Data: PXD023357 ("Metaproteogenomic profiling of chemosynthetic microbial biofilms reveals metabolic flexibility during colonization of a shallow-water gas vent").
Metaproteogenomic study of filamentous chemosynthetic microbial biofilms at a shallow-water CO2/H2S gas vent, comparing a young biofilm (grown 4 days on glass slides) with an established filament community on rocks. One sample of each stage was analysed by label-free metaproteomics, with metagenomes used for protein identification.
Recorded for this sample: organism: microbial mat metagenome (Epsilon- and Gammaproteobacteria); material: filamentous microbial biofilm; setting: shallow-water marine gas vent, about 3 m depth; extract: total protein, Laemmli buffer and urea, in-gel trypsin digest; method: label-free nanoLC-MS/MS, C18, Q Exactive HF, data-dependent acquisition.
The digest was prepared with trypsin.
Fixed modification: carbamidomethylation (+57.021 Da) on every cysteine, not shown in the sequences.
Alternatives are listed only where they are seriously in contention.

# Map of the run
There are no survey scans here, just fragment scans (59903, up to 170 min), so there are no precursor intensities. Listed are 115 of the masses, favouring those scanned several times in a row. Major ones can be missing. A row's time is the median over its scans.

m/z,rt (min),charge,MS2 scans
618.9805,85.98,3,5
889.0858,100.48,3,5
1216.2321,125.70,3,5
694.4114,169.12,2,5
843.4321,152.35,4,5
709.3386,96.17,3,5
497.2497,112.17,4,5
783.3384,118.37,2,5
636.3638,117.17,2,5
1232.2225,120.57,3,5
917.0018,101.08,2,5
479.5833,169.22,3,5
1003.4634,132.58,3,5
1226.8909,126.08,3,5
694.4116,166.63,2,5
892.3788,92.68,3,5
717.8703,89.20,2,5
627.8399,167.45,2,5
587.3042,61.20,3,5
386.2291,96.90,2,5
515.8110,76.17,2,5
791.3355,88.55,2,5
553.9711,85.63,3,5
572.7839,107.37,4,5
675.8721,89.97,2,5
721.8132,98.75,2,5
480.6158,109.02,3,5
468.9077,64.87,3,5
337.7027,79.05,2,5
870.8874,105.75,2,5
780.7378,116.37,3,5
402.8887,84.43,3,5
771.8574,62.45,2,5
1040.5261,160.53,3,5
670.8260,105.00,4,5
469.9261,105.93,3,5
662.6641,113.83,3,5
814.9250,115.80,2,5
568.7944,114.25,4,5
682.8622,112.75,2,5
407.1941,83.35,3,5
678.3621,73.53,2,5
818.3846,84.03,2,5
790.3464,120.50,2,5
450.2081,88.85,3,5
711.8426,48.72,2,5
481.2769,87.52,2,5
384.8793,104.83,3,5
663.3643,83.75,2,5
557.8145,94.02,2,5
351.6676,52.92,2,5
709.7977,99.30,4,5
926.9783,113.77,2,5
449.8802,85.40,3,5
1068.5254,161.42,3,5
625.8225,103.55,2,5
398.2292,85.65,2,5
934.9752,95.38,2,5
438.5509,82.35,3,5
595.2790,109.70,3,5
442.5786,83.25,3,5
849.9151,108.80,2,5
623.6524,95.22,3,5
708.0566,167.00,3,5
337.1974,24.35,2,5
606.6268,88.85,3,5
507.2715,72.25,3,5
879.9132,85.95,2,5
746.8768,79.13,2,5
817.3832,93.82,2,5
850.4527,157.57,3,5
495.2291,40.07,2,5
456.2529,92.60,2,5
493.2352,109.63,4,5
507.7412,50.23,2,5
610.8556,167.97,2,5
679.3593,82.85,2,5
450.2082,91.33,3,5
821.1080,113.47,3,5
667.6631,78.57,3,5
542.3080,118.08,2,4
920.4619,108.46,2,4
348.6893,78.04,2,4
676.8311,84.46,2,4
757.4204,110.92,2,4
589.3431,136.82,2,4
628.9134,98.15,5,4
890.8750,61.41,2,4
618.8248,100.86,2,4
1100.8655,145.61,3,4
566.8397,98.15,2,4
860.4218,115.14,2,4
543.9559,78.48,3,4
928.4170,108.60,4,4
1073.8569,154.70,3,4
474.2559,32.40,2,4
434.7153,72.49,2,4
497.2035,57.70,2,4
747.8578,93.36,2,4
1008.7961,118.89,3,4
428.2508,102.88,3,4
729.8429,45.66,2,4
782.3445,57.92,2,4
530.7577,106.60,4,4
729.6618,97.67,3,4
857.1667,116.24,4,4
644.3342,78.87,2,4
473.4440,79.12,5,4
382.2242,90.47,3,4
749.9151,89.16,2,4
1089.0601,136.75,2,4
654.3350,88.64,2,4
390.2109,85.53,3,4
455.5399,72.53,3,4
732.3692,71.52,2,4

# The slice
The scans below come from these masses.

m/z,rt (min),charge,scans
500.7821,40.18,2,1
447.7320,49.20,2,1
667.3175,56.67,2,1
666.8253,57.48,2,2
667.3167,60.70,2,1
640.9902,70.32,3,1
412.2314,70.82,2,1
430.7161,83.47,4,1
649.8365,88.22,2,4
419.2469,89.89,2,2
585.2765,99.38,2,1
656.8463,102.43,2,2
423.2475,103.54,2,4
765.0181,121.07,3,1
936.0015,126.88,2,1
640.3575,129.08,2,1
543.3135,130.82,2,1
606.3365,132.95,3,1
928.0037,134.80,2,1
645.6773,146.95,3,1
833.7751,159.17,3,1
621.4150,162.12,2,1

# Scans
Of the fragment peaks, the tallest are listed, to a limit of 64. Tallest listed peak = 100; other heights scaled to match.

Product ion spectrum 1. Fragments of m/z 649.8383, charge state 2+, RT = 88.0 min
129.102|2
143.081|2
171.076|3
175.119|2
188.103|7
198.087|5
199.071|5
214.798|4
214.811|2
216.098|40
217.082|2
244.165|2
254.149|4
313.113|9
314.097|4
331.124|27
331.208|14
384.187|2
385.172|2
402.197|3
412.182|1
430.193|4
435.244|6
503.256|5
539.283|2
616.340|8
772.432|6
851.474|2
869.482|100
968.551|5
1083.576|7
Peptide call: NTDVPGVIGDVGR - 0.99
Assigned peaks: y1+ 175.12; y3+ 331.21; y5+ 503.26; y6+ 616.34; y8+ 772.43; y9+ 869.48; y9++ 435.24; y10+ 968.55; y11+ 1083.58; b2+ 216.10; b3+ 331.12; b4+ 430.19; y9-H2O+ 851.47; b2-H2O+ 198.09; b2-NH3+ 199.07; b3-H2O+ 313.11; b3-NH3+ 314.10; b4-H2O+ 412.18; a2+ 188.10; a4+ 402.20; int. TD 217.08; int. VPG 254.15; int. PGVIGD 539.28

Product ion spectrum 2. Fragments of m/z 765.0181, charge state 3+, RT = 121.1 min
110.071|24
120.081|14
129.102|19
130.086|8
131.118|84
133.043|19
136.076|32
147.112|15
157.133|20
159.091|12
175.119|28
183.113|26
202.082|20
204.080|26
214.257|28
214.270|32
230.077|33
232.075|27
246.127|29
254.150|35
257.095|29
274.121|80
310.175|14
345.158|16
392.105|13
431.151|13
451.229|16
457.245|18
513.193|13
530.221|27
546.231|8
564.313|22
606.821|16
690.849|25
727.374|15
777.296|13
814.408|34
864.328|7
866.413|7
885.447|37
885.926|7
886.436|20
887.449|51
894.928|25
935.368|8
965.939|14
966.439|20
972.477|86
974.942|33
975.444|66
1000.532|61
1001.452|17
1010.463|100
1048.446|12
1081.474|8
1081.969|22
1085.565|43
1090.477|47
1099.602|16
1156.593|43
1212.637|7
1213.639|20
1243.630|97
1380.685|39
Peptide call: ICACGTSYHSALSASYLFER - 0.99
Assigned peaks: y1+ 175.12; y3+ 451.23; y4+ 564.31; y5+ 727.37; y6+ 814.41; y7+ 885.45; y8+ 972.48; y9+ 1085.57; y10+ 1156.59; y11+ 1243.63; y12+ 1380.69; y12++ 690.85; y15++ 866.41; y16++ 894.93; y17++ 974.94; y18++ 1010.46; y19++ 1090.48; b2+ 274.12; b3+ 345.16; y16-H2O++ 885.93; y17-H2O++ 965.94; y17-NH3++ 966.44; y18-H2O++ 1001.45; y19-H2O++ 1081.47; y19-NH3++ 1081.97; a2+ 246.13; int. CA-CO 204.08; int. CA 232.08; int. CAC 392.11; immonium H 110.07; immonium F 120.08; immonium C(cam) 133.04; immonium Y 136.08; y17++ 13C 975.44

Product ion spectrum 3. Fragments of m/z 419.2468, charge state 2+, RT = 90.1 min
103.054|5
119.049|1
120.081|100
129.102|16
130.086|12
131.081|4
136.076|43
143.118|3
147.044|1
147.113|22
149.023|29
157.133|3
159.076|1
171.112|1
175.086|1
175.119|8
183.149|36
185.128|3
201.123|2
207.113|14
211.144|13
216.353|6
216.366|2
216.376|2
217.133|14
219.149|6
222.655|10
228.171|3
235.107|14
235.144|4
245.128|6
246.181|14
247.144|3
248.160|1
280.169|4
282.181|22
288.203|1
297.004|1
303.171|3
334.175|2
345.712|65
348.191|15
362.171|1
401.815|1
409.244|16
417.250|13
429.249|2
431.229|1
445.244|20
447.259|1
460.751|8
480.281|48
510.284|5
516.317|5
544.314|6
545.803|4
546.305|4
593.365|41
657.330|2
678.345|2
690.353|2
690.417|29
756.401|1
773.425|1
Peptide call: FPIAYVK - 0.99
Assigned peaks: y1+ 147.11; y2+ 246.18; y3+ 409.24; y4+ 480.28; y5+ 593.37; y6+ 690.42; y6++ 345.71; b2+ 245.13; b4+ 429.25; y1-H2O+ 129.10; y1-NH3+ 130.09; y2-H2O+ 228.17; a2+ 217.13; int. IA-CO 157.13; int. PI-CO 183.15; int. IA 185.13; int. AY-CO 207.11; int. PI 211.14; int. AY 235.11; int. PIA 282.18; int. AYV 334.18; int. IAY 348.19; int. PIAY 445.24; int. IAYV 447.26; int. PIAYV 544.31; immonium F 120.08; immonium Y 136.08

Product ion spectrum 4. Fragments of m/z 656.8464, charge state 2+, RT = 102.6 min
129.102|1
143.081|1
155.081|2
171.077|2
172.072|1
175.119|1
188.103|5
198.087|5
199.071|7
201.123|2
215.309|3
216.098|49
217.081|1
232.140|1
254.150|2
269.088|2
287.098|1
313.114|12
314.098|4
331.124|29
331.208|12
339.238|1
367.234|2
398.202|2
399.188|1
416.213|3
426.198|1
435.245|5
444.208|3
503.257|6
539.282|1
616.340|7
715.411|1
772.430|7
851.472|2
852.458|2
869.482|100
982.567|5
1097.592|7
Peptide call: unidentified

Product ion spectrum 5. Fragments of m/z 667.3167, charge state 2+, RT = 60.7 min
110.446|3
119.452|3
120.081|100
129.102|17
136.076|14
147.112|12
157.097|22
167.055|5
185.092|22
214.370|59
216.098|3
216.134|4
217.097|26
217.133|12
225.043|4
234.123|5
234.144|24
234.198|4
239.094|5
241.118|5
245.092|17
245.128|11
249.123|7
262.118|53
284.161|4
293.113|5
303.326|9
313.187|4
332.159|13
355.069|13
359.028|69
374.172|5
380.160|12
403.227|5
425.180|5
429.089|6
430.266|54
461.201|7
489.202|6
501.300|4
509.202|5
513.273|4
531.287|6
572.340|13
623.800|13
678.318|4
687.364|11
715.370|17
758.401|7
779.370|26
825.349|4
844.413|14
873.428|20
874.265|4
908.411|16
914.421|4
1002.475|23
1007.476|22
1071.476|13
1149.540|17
Peptide call: SPFEDAN(deam)AAPVSK - 0.99
Assigned peaks: y1+ 147.11; y2+ 234.14; y4+ 430.27; y5+ 501.30; y6+ 572.34; y7+ 687.36; y8+ 758.40; y9+ 873.43; y10+ 1002.48; y11+ 1149.54; y12++ 623.80; b2+ 185.09; b3+ 332.16; b4+ 461.20; y1-H2O+ 129.10; y2-H2O+ 216.13; a2+ 157.10; int. PF-CO 217.13; int. PF 245.13; int. PVS 284.16; int. PFE 374.17; immonium F 120.08

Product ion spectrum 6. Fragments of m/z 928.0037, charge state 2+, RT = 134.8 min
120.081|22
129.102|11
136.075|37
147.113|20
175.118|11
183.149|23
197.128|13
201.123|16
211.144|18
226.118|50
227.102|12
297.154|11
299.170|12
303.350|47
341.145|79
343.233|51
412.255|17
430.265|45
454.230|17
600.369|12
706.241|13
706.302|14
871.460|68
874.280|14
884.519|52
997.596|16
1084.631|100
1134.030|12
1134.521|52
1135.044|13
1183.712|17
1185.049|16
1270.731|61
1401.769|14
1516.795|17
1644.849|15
Peptide call: IPQDMSVSLGNLGLSPVK - 0.99
Assigned peaks: y1+ 147.11; y3+ 343.23; y4+ 430.27; y6+ 600.37; y9+ 884.52; y10+ 997.60; y11+ 1084.63; y12+ 1183.71; y13+ 1270.73; y14+ 1401.77; y15+ 1516.80; y16+ 1644.85; y17++ 871.46; b2+ 211.14; b4+ 454.23; y1-H2O+ 129.10; y4-H2O+ 412.26; a2+ 183.15; int. PV 197.13; int. SL 201.12; int. PQ 226.12; int. PQD 341.15

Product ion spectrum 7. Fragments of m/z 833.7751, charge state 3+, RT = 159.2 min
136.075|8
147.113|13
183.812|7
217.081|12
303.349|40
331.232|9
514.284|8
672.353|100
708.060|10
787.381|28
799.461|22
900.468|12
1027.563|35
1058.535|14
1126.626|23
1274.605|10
Peptide call: TDLDKLILN(deam)VVTDGTLDPEDAIK - 0.90
Assigned peaks: y1+ 147.11; y3+ 331.23; y6+ 672.35; y7+ 787.38; y8+ 900.47; y10+ 1058.54; y12+ 1274.61; b2+ 217.08; b7+ 799.46; b9+ 1027.56; b9++ 514.28; b10+ 1126.63

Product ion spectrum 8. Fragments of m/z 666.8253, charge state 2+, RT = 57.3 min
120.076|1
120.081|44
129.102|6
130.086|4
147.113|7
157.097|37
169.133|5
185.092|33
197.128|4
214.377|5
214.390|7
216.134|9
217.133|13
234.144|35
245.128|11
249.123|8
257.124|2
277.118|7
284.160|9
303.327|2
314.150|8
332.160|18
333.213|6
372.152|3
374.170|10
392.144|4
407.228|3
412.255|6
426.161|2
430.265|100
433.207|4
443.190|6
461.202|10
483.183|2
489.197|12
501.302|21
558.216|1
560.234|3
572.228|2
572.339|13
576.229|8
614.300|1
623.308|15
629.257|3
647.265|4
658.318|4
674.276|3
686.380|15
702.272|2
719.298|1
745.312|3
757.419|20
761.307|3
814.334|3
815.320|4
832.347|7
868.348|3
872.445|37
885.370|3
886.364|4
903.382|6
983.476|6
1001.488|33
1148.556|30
Compared with scan 5, the neutral mass is about 0.98 Da lighter. The peaks in common include scan 5's b2+, b3+, b4+, y1+, y2+, y4+, y5+ and y6+. Moved by the same mass: that scan's y7+ to 686.38, y8+ to 757.42, y9+ to 872.45, y10+ to 1001.49, y11+ to 1148.56.
Peptide call: SPFEDANAAPVSK - 0.99
Assigned peaks: y1+ 147.11; y2+ 234.14; y3+ 333.21; y4+ 430.27; y5+ 501.30; y6+ 572.34; y7+ 686.38; y8+ 757.42; y9+ 872.45; y10+ 1001.49; y11+ 1148.56; y12++ 623.31; b2+ 185.09; b3+ 332.16; b4+ 461.20; b5+ 576.23; b6+ 647.27; b7+ 761.31; b8+ 832.35; b9+ 903.38; y1-H2O+ 129.10; y1-NH3+ 130.09; y2-H2O+ 216.13; y4-H2O+ 412.26; y10-H2O+ 983.48; y12-H2O++ 614.30; b3-H2O+ 314.15; b4-H2O+ 443.19; b5-H2O+ 558.22; b6-H2O+ 629.26; b8-H2O+ 814.33; b8-NH3+ 815.32; b9-H2O+ 885.37; b9-NH3+ 886.36; a2+ 157.10; a4+ 433.21; int. PV-CO 169.13; int. PV 197.13; int. PF-CO 217.13; int. PF 245.13; int. FE-CO 249.12; int. ANA 257.12; int. FE 277.12; int. PVS 284.16; int. DANA 372.15; int. PFE 374.17; int. FED 392.14; int. PFED 489.20; int. PFEDA 560.23; int. PFEDAN 674.28; immonium F 120.08

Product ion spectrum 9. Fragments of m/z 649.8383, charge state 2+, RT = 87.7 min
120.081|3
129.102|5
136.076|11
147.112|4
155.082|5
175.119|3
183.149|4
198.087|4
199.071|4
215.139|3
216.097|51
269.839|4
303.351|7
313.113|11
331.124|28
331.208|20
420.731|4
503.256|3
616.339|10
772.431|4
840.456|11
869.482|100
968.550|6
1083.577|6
The same precursor as scan 1 and at about the same time. Shared peaks include that scan's y1+, y3+, y5+, y6+, y8+, y9+, y10+ and y11+.
Peptide call: NTDVPGVIGDVGR - 0.99
Assigned peaks: y1+ 175.12; y3+ 331.21; y5+ 503.26; y6+ 616.34; y8+ 772.43; y9+ 869.48; y10+ 968.55; y11+ 1083.58; b2+ 216.10; b3+ 331.12; b2-H2O+ 198.09; b2-NH3+ 199.07; b3-H2O+ 313.11; int. PG 155.08

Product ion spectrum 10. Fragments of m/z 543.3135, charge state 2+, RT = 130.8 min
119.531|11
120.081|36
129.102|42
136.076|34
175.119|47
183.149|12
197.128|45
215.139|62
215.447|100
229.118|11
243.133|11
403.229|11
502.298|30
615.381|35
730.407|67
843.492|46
Peptide call: EIIDLVLDR - 0.98
Assigned peaks: y1+ 175.12; y3+ 403.23; y4+ 502.30; y5+ 615.38; y6+ 730.41; y7+ 843.49; b2+ 243.13; a2+ 215.14; int. ID 229.12

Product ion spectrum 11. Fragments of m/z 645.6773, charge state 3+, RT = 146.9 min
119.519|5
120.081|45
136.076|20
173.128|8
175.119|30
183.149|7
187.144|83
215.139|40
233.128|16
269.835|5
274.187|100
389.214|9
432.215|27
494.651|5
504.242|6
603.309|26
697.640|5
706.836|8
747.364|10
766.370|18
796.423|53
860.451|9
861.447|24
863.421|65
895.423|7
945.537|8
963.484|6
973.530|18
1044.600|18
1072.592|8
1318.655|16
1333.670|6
Peptide call: no peptide assigned

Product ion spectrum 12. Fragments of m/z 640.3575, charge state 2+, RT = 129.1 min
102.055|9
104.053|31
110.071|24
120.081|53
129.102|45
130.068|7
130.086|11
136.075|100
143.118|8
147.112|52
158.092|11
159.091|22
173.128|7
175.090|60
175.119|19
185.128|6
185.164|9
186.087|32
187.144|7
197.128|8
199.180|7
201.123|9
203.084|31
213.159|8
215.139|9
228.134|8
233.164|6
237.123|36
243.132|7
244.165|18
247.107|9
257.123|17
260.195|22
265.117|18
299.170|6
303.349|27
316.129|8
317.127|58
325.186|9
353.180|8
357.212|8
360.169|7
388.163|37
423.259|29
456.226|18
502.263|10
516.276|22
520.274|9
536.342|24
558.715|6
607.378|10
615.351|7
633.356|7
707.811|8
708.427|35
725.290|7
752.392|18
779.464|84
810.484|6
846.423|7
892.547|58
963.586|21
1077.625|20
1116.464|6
Peptide call: MANALATALYLK - 0.99
Assigned peaks: y1+ 147.11; y2+ 260.20; y3+ 423.26; y4+ 536.34; y5+ 607.38; y6+ 708.43; y7+ 779.46; y8+ 892.55; y9+ 963.59; y10+ 1077.63; b2+ 203.08; b3+ 317.13; b4+ 388.16; y1-H2O+ 129.10; y1-NH3+ 130.09; a2+ 175.09; a4+ 360.17; int. AN-CO 158.09; int. AL 185.13; int. AN 186.09; int. ANA 257.12; int. NAL 299.17; int. ALAT 357.21; immonium M 104.05; immonium Y 136.08

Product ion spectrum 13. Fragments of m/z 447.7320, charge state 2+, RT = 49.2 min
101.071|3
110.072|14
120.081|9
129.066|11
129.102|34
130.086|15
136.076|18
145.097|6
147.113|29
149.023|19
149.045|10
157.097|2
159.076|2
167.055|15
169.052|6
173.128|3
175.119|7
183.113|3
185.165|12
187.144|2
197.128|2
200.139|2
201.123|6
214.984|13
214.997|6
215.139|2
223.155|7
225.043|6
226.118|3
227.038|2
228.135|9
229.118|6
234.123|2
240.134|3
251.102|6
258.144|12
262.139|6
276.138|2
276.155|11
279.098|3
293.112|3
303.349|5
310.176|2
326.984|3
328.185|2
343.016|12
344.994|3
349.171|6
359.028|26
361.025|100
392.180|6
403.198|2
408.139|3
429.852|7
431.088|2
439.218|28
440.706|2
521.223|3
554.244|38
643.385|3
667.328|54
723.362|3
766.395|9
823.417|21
Peptide call: AGVIDYEK - 0.98
Assigned peaks: y1+ 147.11; y2+ 276.16; y3+ 439.22; y4+ 554.24; y5+ 667.33; y6+ 766.40; y7+ 823.42; b2+ 129.07; b3+ 228.14; y1-H2O+ 129.10; y1-NH3+ 130.09; y2-H2O+ 258.14; a2+ 101.07; a3+ 200.14; int. VID 328.19; int. IDY 392.18; int. DYE 408.14; int. IDYE 521.22; immonium Y 136.08

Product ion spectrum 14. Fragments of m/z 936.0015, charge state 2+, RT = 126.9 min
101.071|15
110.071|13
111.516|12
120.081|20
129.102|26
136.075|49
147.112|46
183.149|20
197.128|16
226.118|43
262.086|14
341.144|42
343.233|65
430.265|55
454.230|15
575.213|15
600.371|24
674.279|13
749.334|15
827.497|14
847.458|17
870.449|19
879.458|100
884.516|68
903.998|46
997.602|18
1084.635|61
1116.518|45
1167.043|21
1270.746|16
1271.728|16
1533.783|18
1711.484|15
Relative to scan 6, the neutral mass is about 16.00 Da heavier. The peaks in common include that scan's y1+, y3+, y4+, y6+, y9+, y10+, y11+ and y13+. Shifted by that mass, divided by the ion's charge: that scan's y17++ to 879.46.
Peptide call: IPQDM(ox)SVSLGNLGLSPVK - 0.99
Assigned peaks: y1+ 147.11; y3+ 343.23; y4+ 430.27; y6+ 600.37; y8+ 827.50; y9+ 884.52; y10+ 997.60; y11+ 1084.64; y13+ 1270.75; y17++ 879.46; b4+ 454.23; y1-H2O+ 129.10; y17-CH4SO++ 847.46; y17-H2O++ 870.45; a2+ 183.15; parent-CH4SO++ 904.00; int. PV 197.13; int. PQ 226.12; int. PQD 341.14; int. PQDM(ox)S 575.21; int. PQDM(ox)SV 674.28; immonium Q 101.07

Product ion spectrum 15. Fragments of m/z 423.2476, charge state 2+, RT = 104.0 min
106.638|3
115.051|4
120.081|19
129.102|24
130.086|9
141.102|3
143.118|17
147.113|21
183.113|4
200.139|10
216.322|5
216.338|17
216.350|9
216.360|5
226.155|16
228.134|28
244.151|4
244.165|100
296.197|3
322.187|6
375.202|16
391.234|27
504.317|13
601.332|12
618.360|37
Peptide call: GGLNLFPK - 0.99
Assigned peaks: y1+ 147.11; y2+ 244.17; y3+ 391.23; y4+ 504.32; y5+ 618.36; b2+ 115.05; b3+ 228.13; y1-H2O+ 129.10; y1-NH3+ 130.09; y2-H2O+ 226.16; y4-NH3++ 244.15; y5-NH3+ 601.33; a3+ 200.14; int. NLF 375.20; immonium F 120.08

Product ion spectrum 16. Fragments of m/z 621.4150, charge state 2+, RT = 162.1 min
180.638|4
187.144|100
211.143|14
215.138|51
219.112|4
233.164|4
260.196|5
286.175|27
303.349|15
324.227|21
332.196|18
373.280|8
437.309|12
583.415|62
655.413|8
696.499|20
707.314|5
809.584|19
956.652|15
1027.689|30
Peptide call: TLAFLLPLILK - 0.99
Assigned peaks: y2+ 260.20; y3+ 373.28; y5+ 583.42; y6+ 696.50; y7+ 809.58; y8+ 956.65; y9+ 1027.69; b2+ 215.14; b3+ 286.18; a2+ 187.14; int. LP 211.14; int. AF 219.11; int. LLP 324.23; int. LAF 332.20; int. LLPL 437.31

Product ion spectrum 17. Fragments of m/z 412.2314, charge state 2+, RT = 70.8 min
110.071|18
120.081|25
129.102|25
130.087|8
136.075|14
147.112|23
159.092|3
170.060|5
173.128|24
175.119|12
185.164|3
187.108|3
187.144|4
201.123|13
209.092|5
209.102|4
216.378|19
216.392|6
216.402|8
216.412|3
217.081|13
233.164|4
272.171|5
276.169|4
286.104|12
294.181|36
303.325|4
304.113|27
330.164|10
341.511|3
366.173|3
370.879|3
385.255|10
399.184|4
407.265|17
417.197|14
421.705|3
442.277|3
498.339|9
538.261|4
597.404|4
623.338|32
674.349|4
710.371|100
Peptide call: LSESLFK - 0.45; else LSESIFK - 0.45
The sequence fits with Ile and with Leu.
Assigned peaks (first sequence): y1+ 147.11; y2+ 294.18; y3+ 407.27; y5+ 623.34; y6+ 710.37; b2+ 201.12; b3+ 330.16; b4+ 417.20; y1-H2O+ 129.10; y1-NH3+ 130.09; y2-H2O+ 276.17; b4-H2O+ 399.18; a2+ 173.13; int. SE 217.08; int. SES-H2O 286.10; int. SES 304.11; immonium F 120.08

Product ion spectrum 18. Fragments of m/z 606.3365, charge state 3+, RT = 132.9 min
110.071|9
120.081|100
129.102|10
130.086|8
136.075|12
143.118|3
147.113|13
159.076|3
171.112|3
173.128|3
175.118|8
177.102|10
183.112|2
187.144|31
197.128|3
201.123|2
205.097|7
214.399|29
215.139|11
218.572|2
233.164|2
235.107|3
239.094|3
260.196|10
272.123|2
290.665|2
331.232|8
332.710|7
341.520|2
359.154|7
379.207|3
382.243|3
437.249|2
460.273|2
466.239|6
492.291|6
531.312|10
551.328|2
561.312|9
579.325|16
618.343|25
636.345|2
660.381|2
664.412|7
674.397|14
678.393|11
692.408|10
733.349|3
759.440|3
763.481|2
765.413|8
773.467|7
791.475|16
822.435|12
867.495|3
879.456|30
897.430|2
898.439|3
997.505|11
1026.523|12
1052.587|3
Peptide call: IGAIHSIVFGGFSAEALK - 0.98
Assigned peaks: y1+ 147.11; y2+ 260.20; y3+ 331.23; y4+ 460.27; y5+ 531.31; y6+ 618.34; y7+ 765.41; y8+ 822.44; y9+ 879.46; y10+ 1026.52; b2+ 171.11; b5+ 492.29; b6+ 579.33; b7+ 692.41; b8+ 791.48; b11+ 1052.59; y1-H2O+ 129.10; y1-NH3+ 130.09; b6-H2O+ 561.31; b7-H2O+ 674.40; b8-H2O+ 773.47; a2+ 143.12; a6+ 551.33; a7+ 664.41; a8+ 763.48; int. SA 159.08; int. SI-CO 173.13; int. FG-CO 177.10; int. SI-H2O 183.11; int. SI 201.12; int. FG 205.10; int. FS 235.11; int. AEA 272.12; int. SAEA 359.15; int. GAIH 379.21; int. HSIV 437.25; immonium H 110.07; immonium F 120.08

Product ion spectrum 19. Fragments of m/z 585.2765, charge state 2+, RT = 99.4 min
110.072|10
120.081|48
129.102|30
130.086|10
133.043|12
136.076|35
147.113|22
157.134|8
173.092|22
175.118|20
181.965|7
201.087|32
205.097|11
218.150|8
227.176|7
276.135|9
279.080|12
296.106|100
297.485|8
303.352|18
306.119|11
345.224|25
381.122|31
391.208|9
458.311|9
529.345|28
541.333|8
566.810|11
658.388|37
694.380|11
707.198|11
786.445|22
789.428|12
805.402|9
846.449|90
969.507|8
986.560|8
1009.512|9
Peptide call: CYGMEAIGLR - 0.99
Assigned peaks: y1+ 175.12; y3+ 345.22; y4+ 458.31; y5+ 529.35; y6+ 658.39; y7+ 789.43; y8+ 846.45; y9+ 1009.51; b3+ 381.12; a1+ 133.04; a2+ 296.11; int. EA-CO 173.09; int. EA 201.09; immonium Y 136.08

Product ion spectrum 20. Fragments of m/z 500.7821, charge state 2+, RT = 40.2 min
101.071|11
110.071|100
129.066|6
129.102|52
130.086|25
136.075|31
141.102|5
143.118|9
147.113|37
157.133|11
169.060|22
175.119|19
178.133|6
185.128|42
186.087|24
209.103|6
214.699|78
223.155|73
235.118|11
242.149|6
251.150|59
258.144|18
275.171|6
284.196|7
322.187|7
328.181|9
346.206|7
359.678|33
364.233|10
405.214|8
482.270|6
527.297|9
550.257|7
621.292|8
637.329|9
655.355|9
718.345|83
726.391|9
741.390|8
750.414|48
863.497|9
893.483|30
Peptide call: HLLYQAQK - 0.99
Assigned peaks: y1+ 147.11; y2+ 275.17; y3+ 346.21; y5+ 637.33; y6+ 750.41; y7+ 863.50; b2+ 251.15; b3+ 364.23; b4+ 527.30; b5+ 655.36; b5++ 328.18; b6+ 726.39; y1-H2O+ 129.10; y1-NH3+ 130.09; y2-NH3+ 258.14; a2+ 223.16; int. LYQ 405.21; immonium Q 101.07; immonium H 110.07; immonium Y 136.08

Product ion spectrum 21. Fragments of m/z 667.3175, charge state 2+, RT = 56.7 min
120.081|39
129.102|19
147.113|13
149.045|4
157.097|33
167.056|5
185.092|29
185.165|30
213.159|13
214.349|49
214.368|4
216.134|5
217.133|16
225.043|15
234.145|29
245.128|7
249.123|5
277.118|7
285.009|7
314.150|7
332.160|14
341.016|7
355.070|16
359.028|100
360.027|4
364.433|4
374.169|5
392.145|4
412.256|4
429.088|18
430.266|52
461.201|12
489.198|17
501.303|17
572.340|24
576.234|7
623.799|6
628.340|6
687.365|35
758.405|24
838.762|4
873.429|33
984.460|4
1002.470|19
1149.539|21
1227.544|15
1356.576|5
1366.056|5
The same precursor as scan 5, but 4 min earlier. The peaks in common include scan 5's y5+, y6+, y7+, y8+, y9+, y10+, y11+ and y12++.
Peptide call: SPFEDAN(deam)AAPVSK - 0.99
Assigned peaks: y1+ 147.11; y2+ 234.15; y4+ 430.27; y5+ 501.30; y6+ 572.34; y7+ 687.37; y8+ 758.41; y9+ 873.43; y10+ 1002.47; y11+ 1149.54; y12++ 623.80; b2+ 185.09; b3+ 332.16; b4+ 461.20; b5+ 576.23; y1-H2O+ 129.10; y2-H2O+ 216.13; y4-H2O+ 412.26; y10-H2O+ 984.46; b3-H2O+ 314.15; a2+ 157.10; int. PF-CO 217.13; int. PF 245.13; int. FE-CO 249.12; int. FE 277.12; int. PFE 374.17; int. FED 392.15; int. PFED 489.20; immonium F 120.08

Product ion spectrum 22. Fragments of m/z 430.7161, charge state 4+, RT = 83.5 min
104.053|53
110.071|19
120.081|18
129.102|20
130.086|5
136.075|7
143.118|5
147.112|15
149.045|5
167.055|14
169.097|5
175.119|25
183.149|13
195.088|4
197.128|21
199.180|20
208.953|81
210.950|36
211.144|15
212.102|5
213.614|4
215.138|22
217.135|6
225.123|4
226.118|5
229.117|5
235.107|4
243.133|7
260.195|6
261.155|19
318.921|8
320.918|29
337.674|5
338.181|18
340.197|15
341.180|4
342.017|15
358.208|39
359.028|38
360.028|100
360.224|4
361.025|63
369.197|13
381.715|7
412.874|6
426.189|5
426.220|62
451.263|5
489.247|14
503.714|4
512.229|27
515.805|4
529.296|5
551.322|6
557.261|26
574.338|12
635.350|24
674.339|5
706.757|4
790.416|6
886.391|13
Peptide call: ELMPLLHGGSQMGGHR - 0.90
Assigned peaks: y1+ 175.12; y3+ 369.20; y4+ 426.22; y4++ 213.61; y5+ 557.26; y9+ 886.39; y10++ 512.23; b2+ 243.13; y10-NH3++ 503.71; b2-H2O+ 225.12; a2+ 215.14; immonium M 104.05; immonium H 110.07

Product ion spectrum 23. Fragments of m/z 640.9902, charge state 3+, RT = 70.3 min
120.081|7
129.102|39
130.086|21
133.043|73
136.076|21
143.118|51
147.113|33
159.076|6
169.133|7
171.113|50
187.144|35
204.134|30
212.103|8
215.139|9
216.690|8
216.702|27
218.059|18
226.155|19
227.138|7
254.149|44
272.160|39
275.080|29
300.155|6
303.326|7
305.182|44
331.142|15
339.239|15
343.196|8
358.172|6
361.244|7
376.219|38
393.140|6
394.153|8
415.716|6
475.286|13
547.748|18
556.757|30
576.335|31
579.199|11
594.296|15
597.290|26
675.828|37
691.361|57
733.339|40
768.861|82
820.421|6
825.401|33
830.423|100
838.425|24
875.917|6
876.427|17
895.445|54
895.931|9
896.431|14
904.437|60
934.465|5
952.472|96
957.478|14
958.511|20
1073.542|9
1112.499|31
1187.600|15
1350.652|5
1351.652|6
Peptide call: IGTLADYNEKPE(me)D(me)AATGK - 0.25; else IGTLADYNE(me)KPED(me)AATGK - 0.25; else IGTLADYNEK(me)PED(me)AATGK - 0.15; else IGTLADYNE(me)KPE(me)DAATGK - 0.10
Too few site-determining ions to place the modification firmly.
Assigned peaks (first sequence): y1+ 147.11; y2+ 204.13; y3+ 305.18; y4+ 376.22; y10+ 1073.54; y11+ 1187.60; y11++ 594.30; y12+ 1350.65; y12++ 675.83; y13++ 733.34; y14++ 768.86; y15++ 825.40; y16++ 875.92; y17++ 904.44; b2+ 171.11; b3+ 272.16; y1-H2O+ 129.10; y1-NH3+ 130.09; y17-NH3++ 895.93; b3-H2O+ 254.15; a2+ 143.12; int. GT 159.08; int. TL-CO 187.14; int. TL 215.14; int. KP 226.16; int. LAD 300.16; int. GTLA 343.20; int. DYN 393.14; immonium Y 136.08; y17-NH3++ 13C 896.43; y12+ 13C 1351.65

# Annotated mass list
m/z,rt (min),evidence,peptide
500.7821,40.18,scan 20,HLLYQAQK
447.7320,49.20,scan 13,AGVIDYEK
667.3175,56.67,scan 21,SPFEDAN(deam)AAPVSK
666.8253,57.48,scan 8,SPFEDANAAPVSK
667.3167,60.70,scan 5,SPFEDAN(deam)AAPVSK
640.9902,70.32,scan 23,IGTLADYNEKPE(me)D(me)AATGK (only a guess)
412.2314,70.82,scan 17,LSESLFK (I or L uncertain)
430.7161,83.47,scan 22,ELMPLLHGGSQMGGHR
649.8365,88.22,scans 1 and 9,NTDVPGVIGDVGR
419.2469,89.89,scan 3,FPIAYVK
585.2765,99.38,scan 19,CYGMEAIGLR
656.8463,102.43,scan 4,not assigned
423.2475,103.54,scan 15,GGLNLFPK
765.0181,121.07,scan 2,ICACGTSYHSALSASYLFER
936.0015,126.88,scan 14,IPQDM(ox)SVSLGNLGLSPVK
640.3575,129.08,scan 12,MANALATALYLK
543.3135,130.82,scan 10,EIIDLVLDR
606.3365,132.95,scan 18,IGAIHSIVFGGFSAEALK
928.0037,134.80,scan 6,IPQDMSVSLGNLGLSPVK
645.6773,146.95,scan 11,not assigned
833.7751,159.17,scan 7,TDLDKLILN(deam)VVTDGTLDPEDAIK
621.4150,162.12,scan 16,TLAFLLPLILK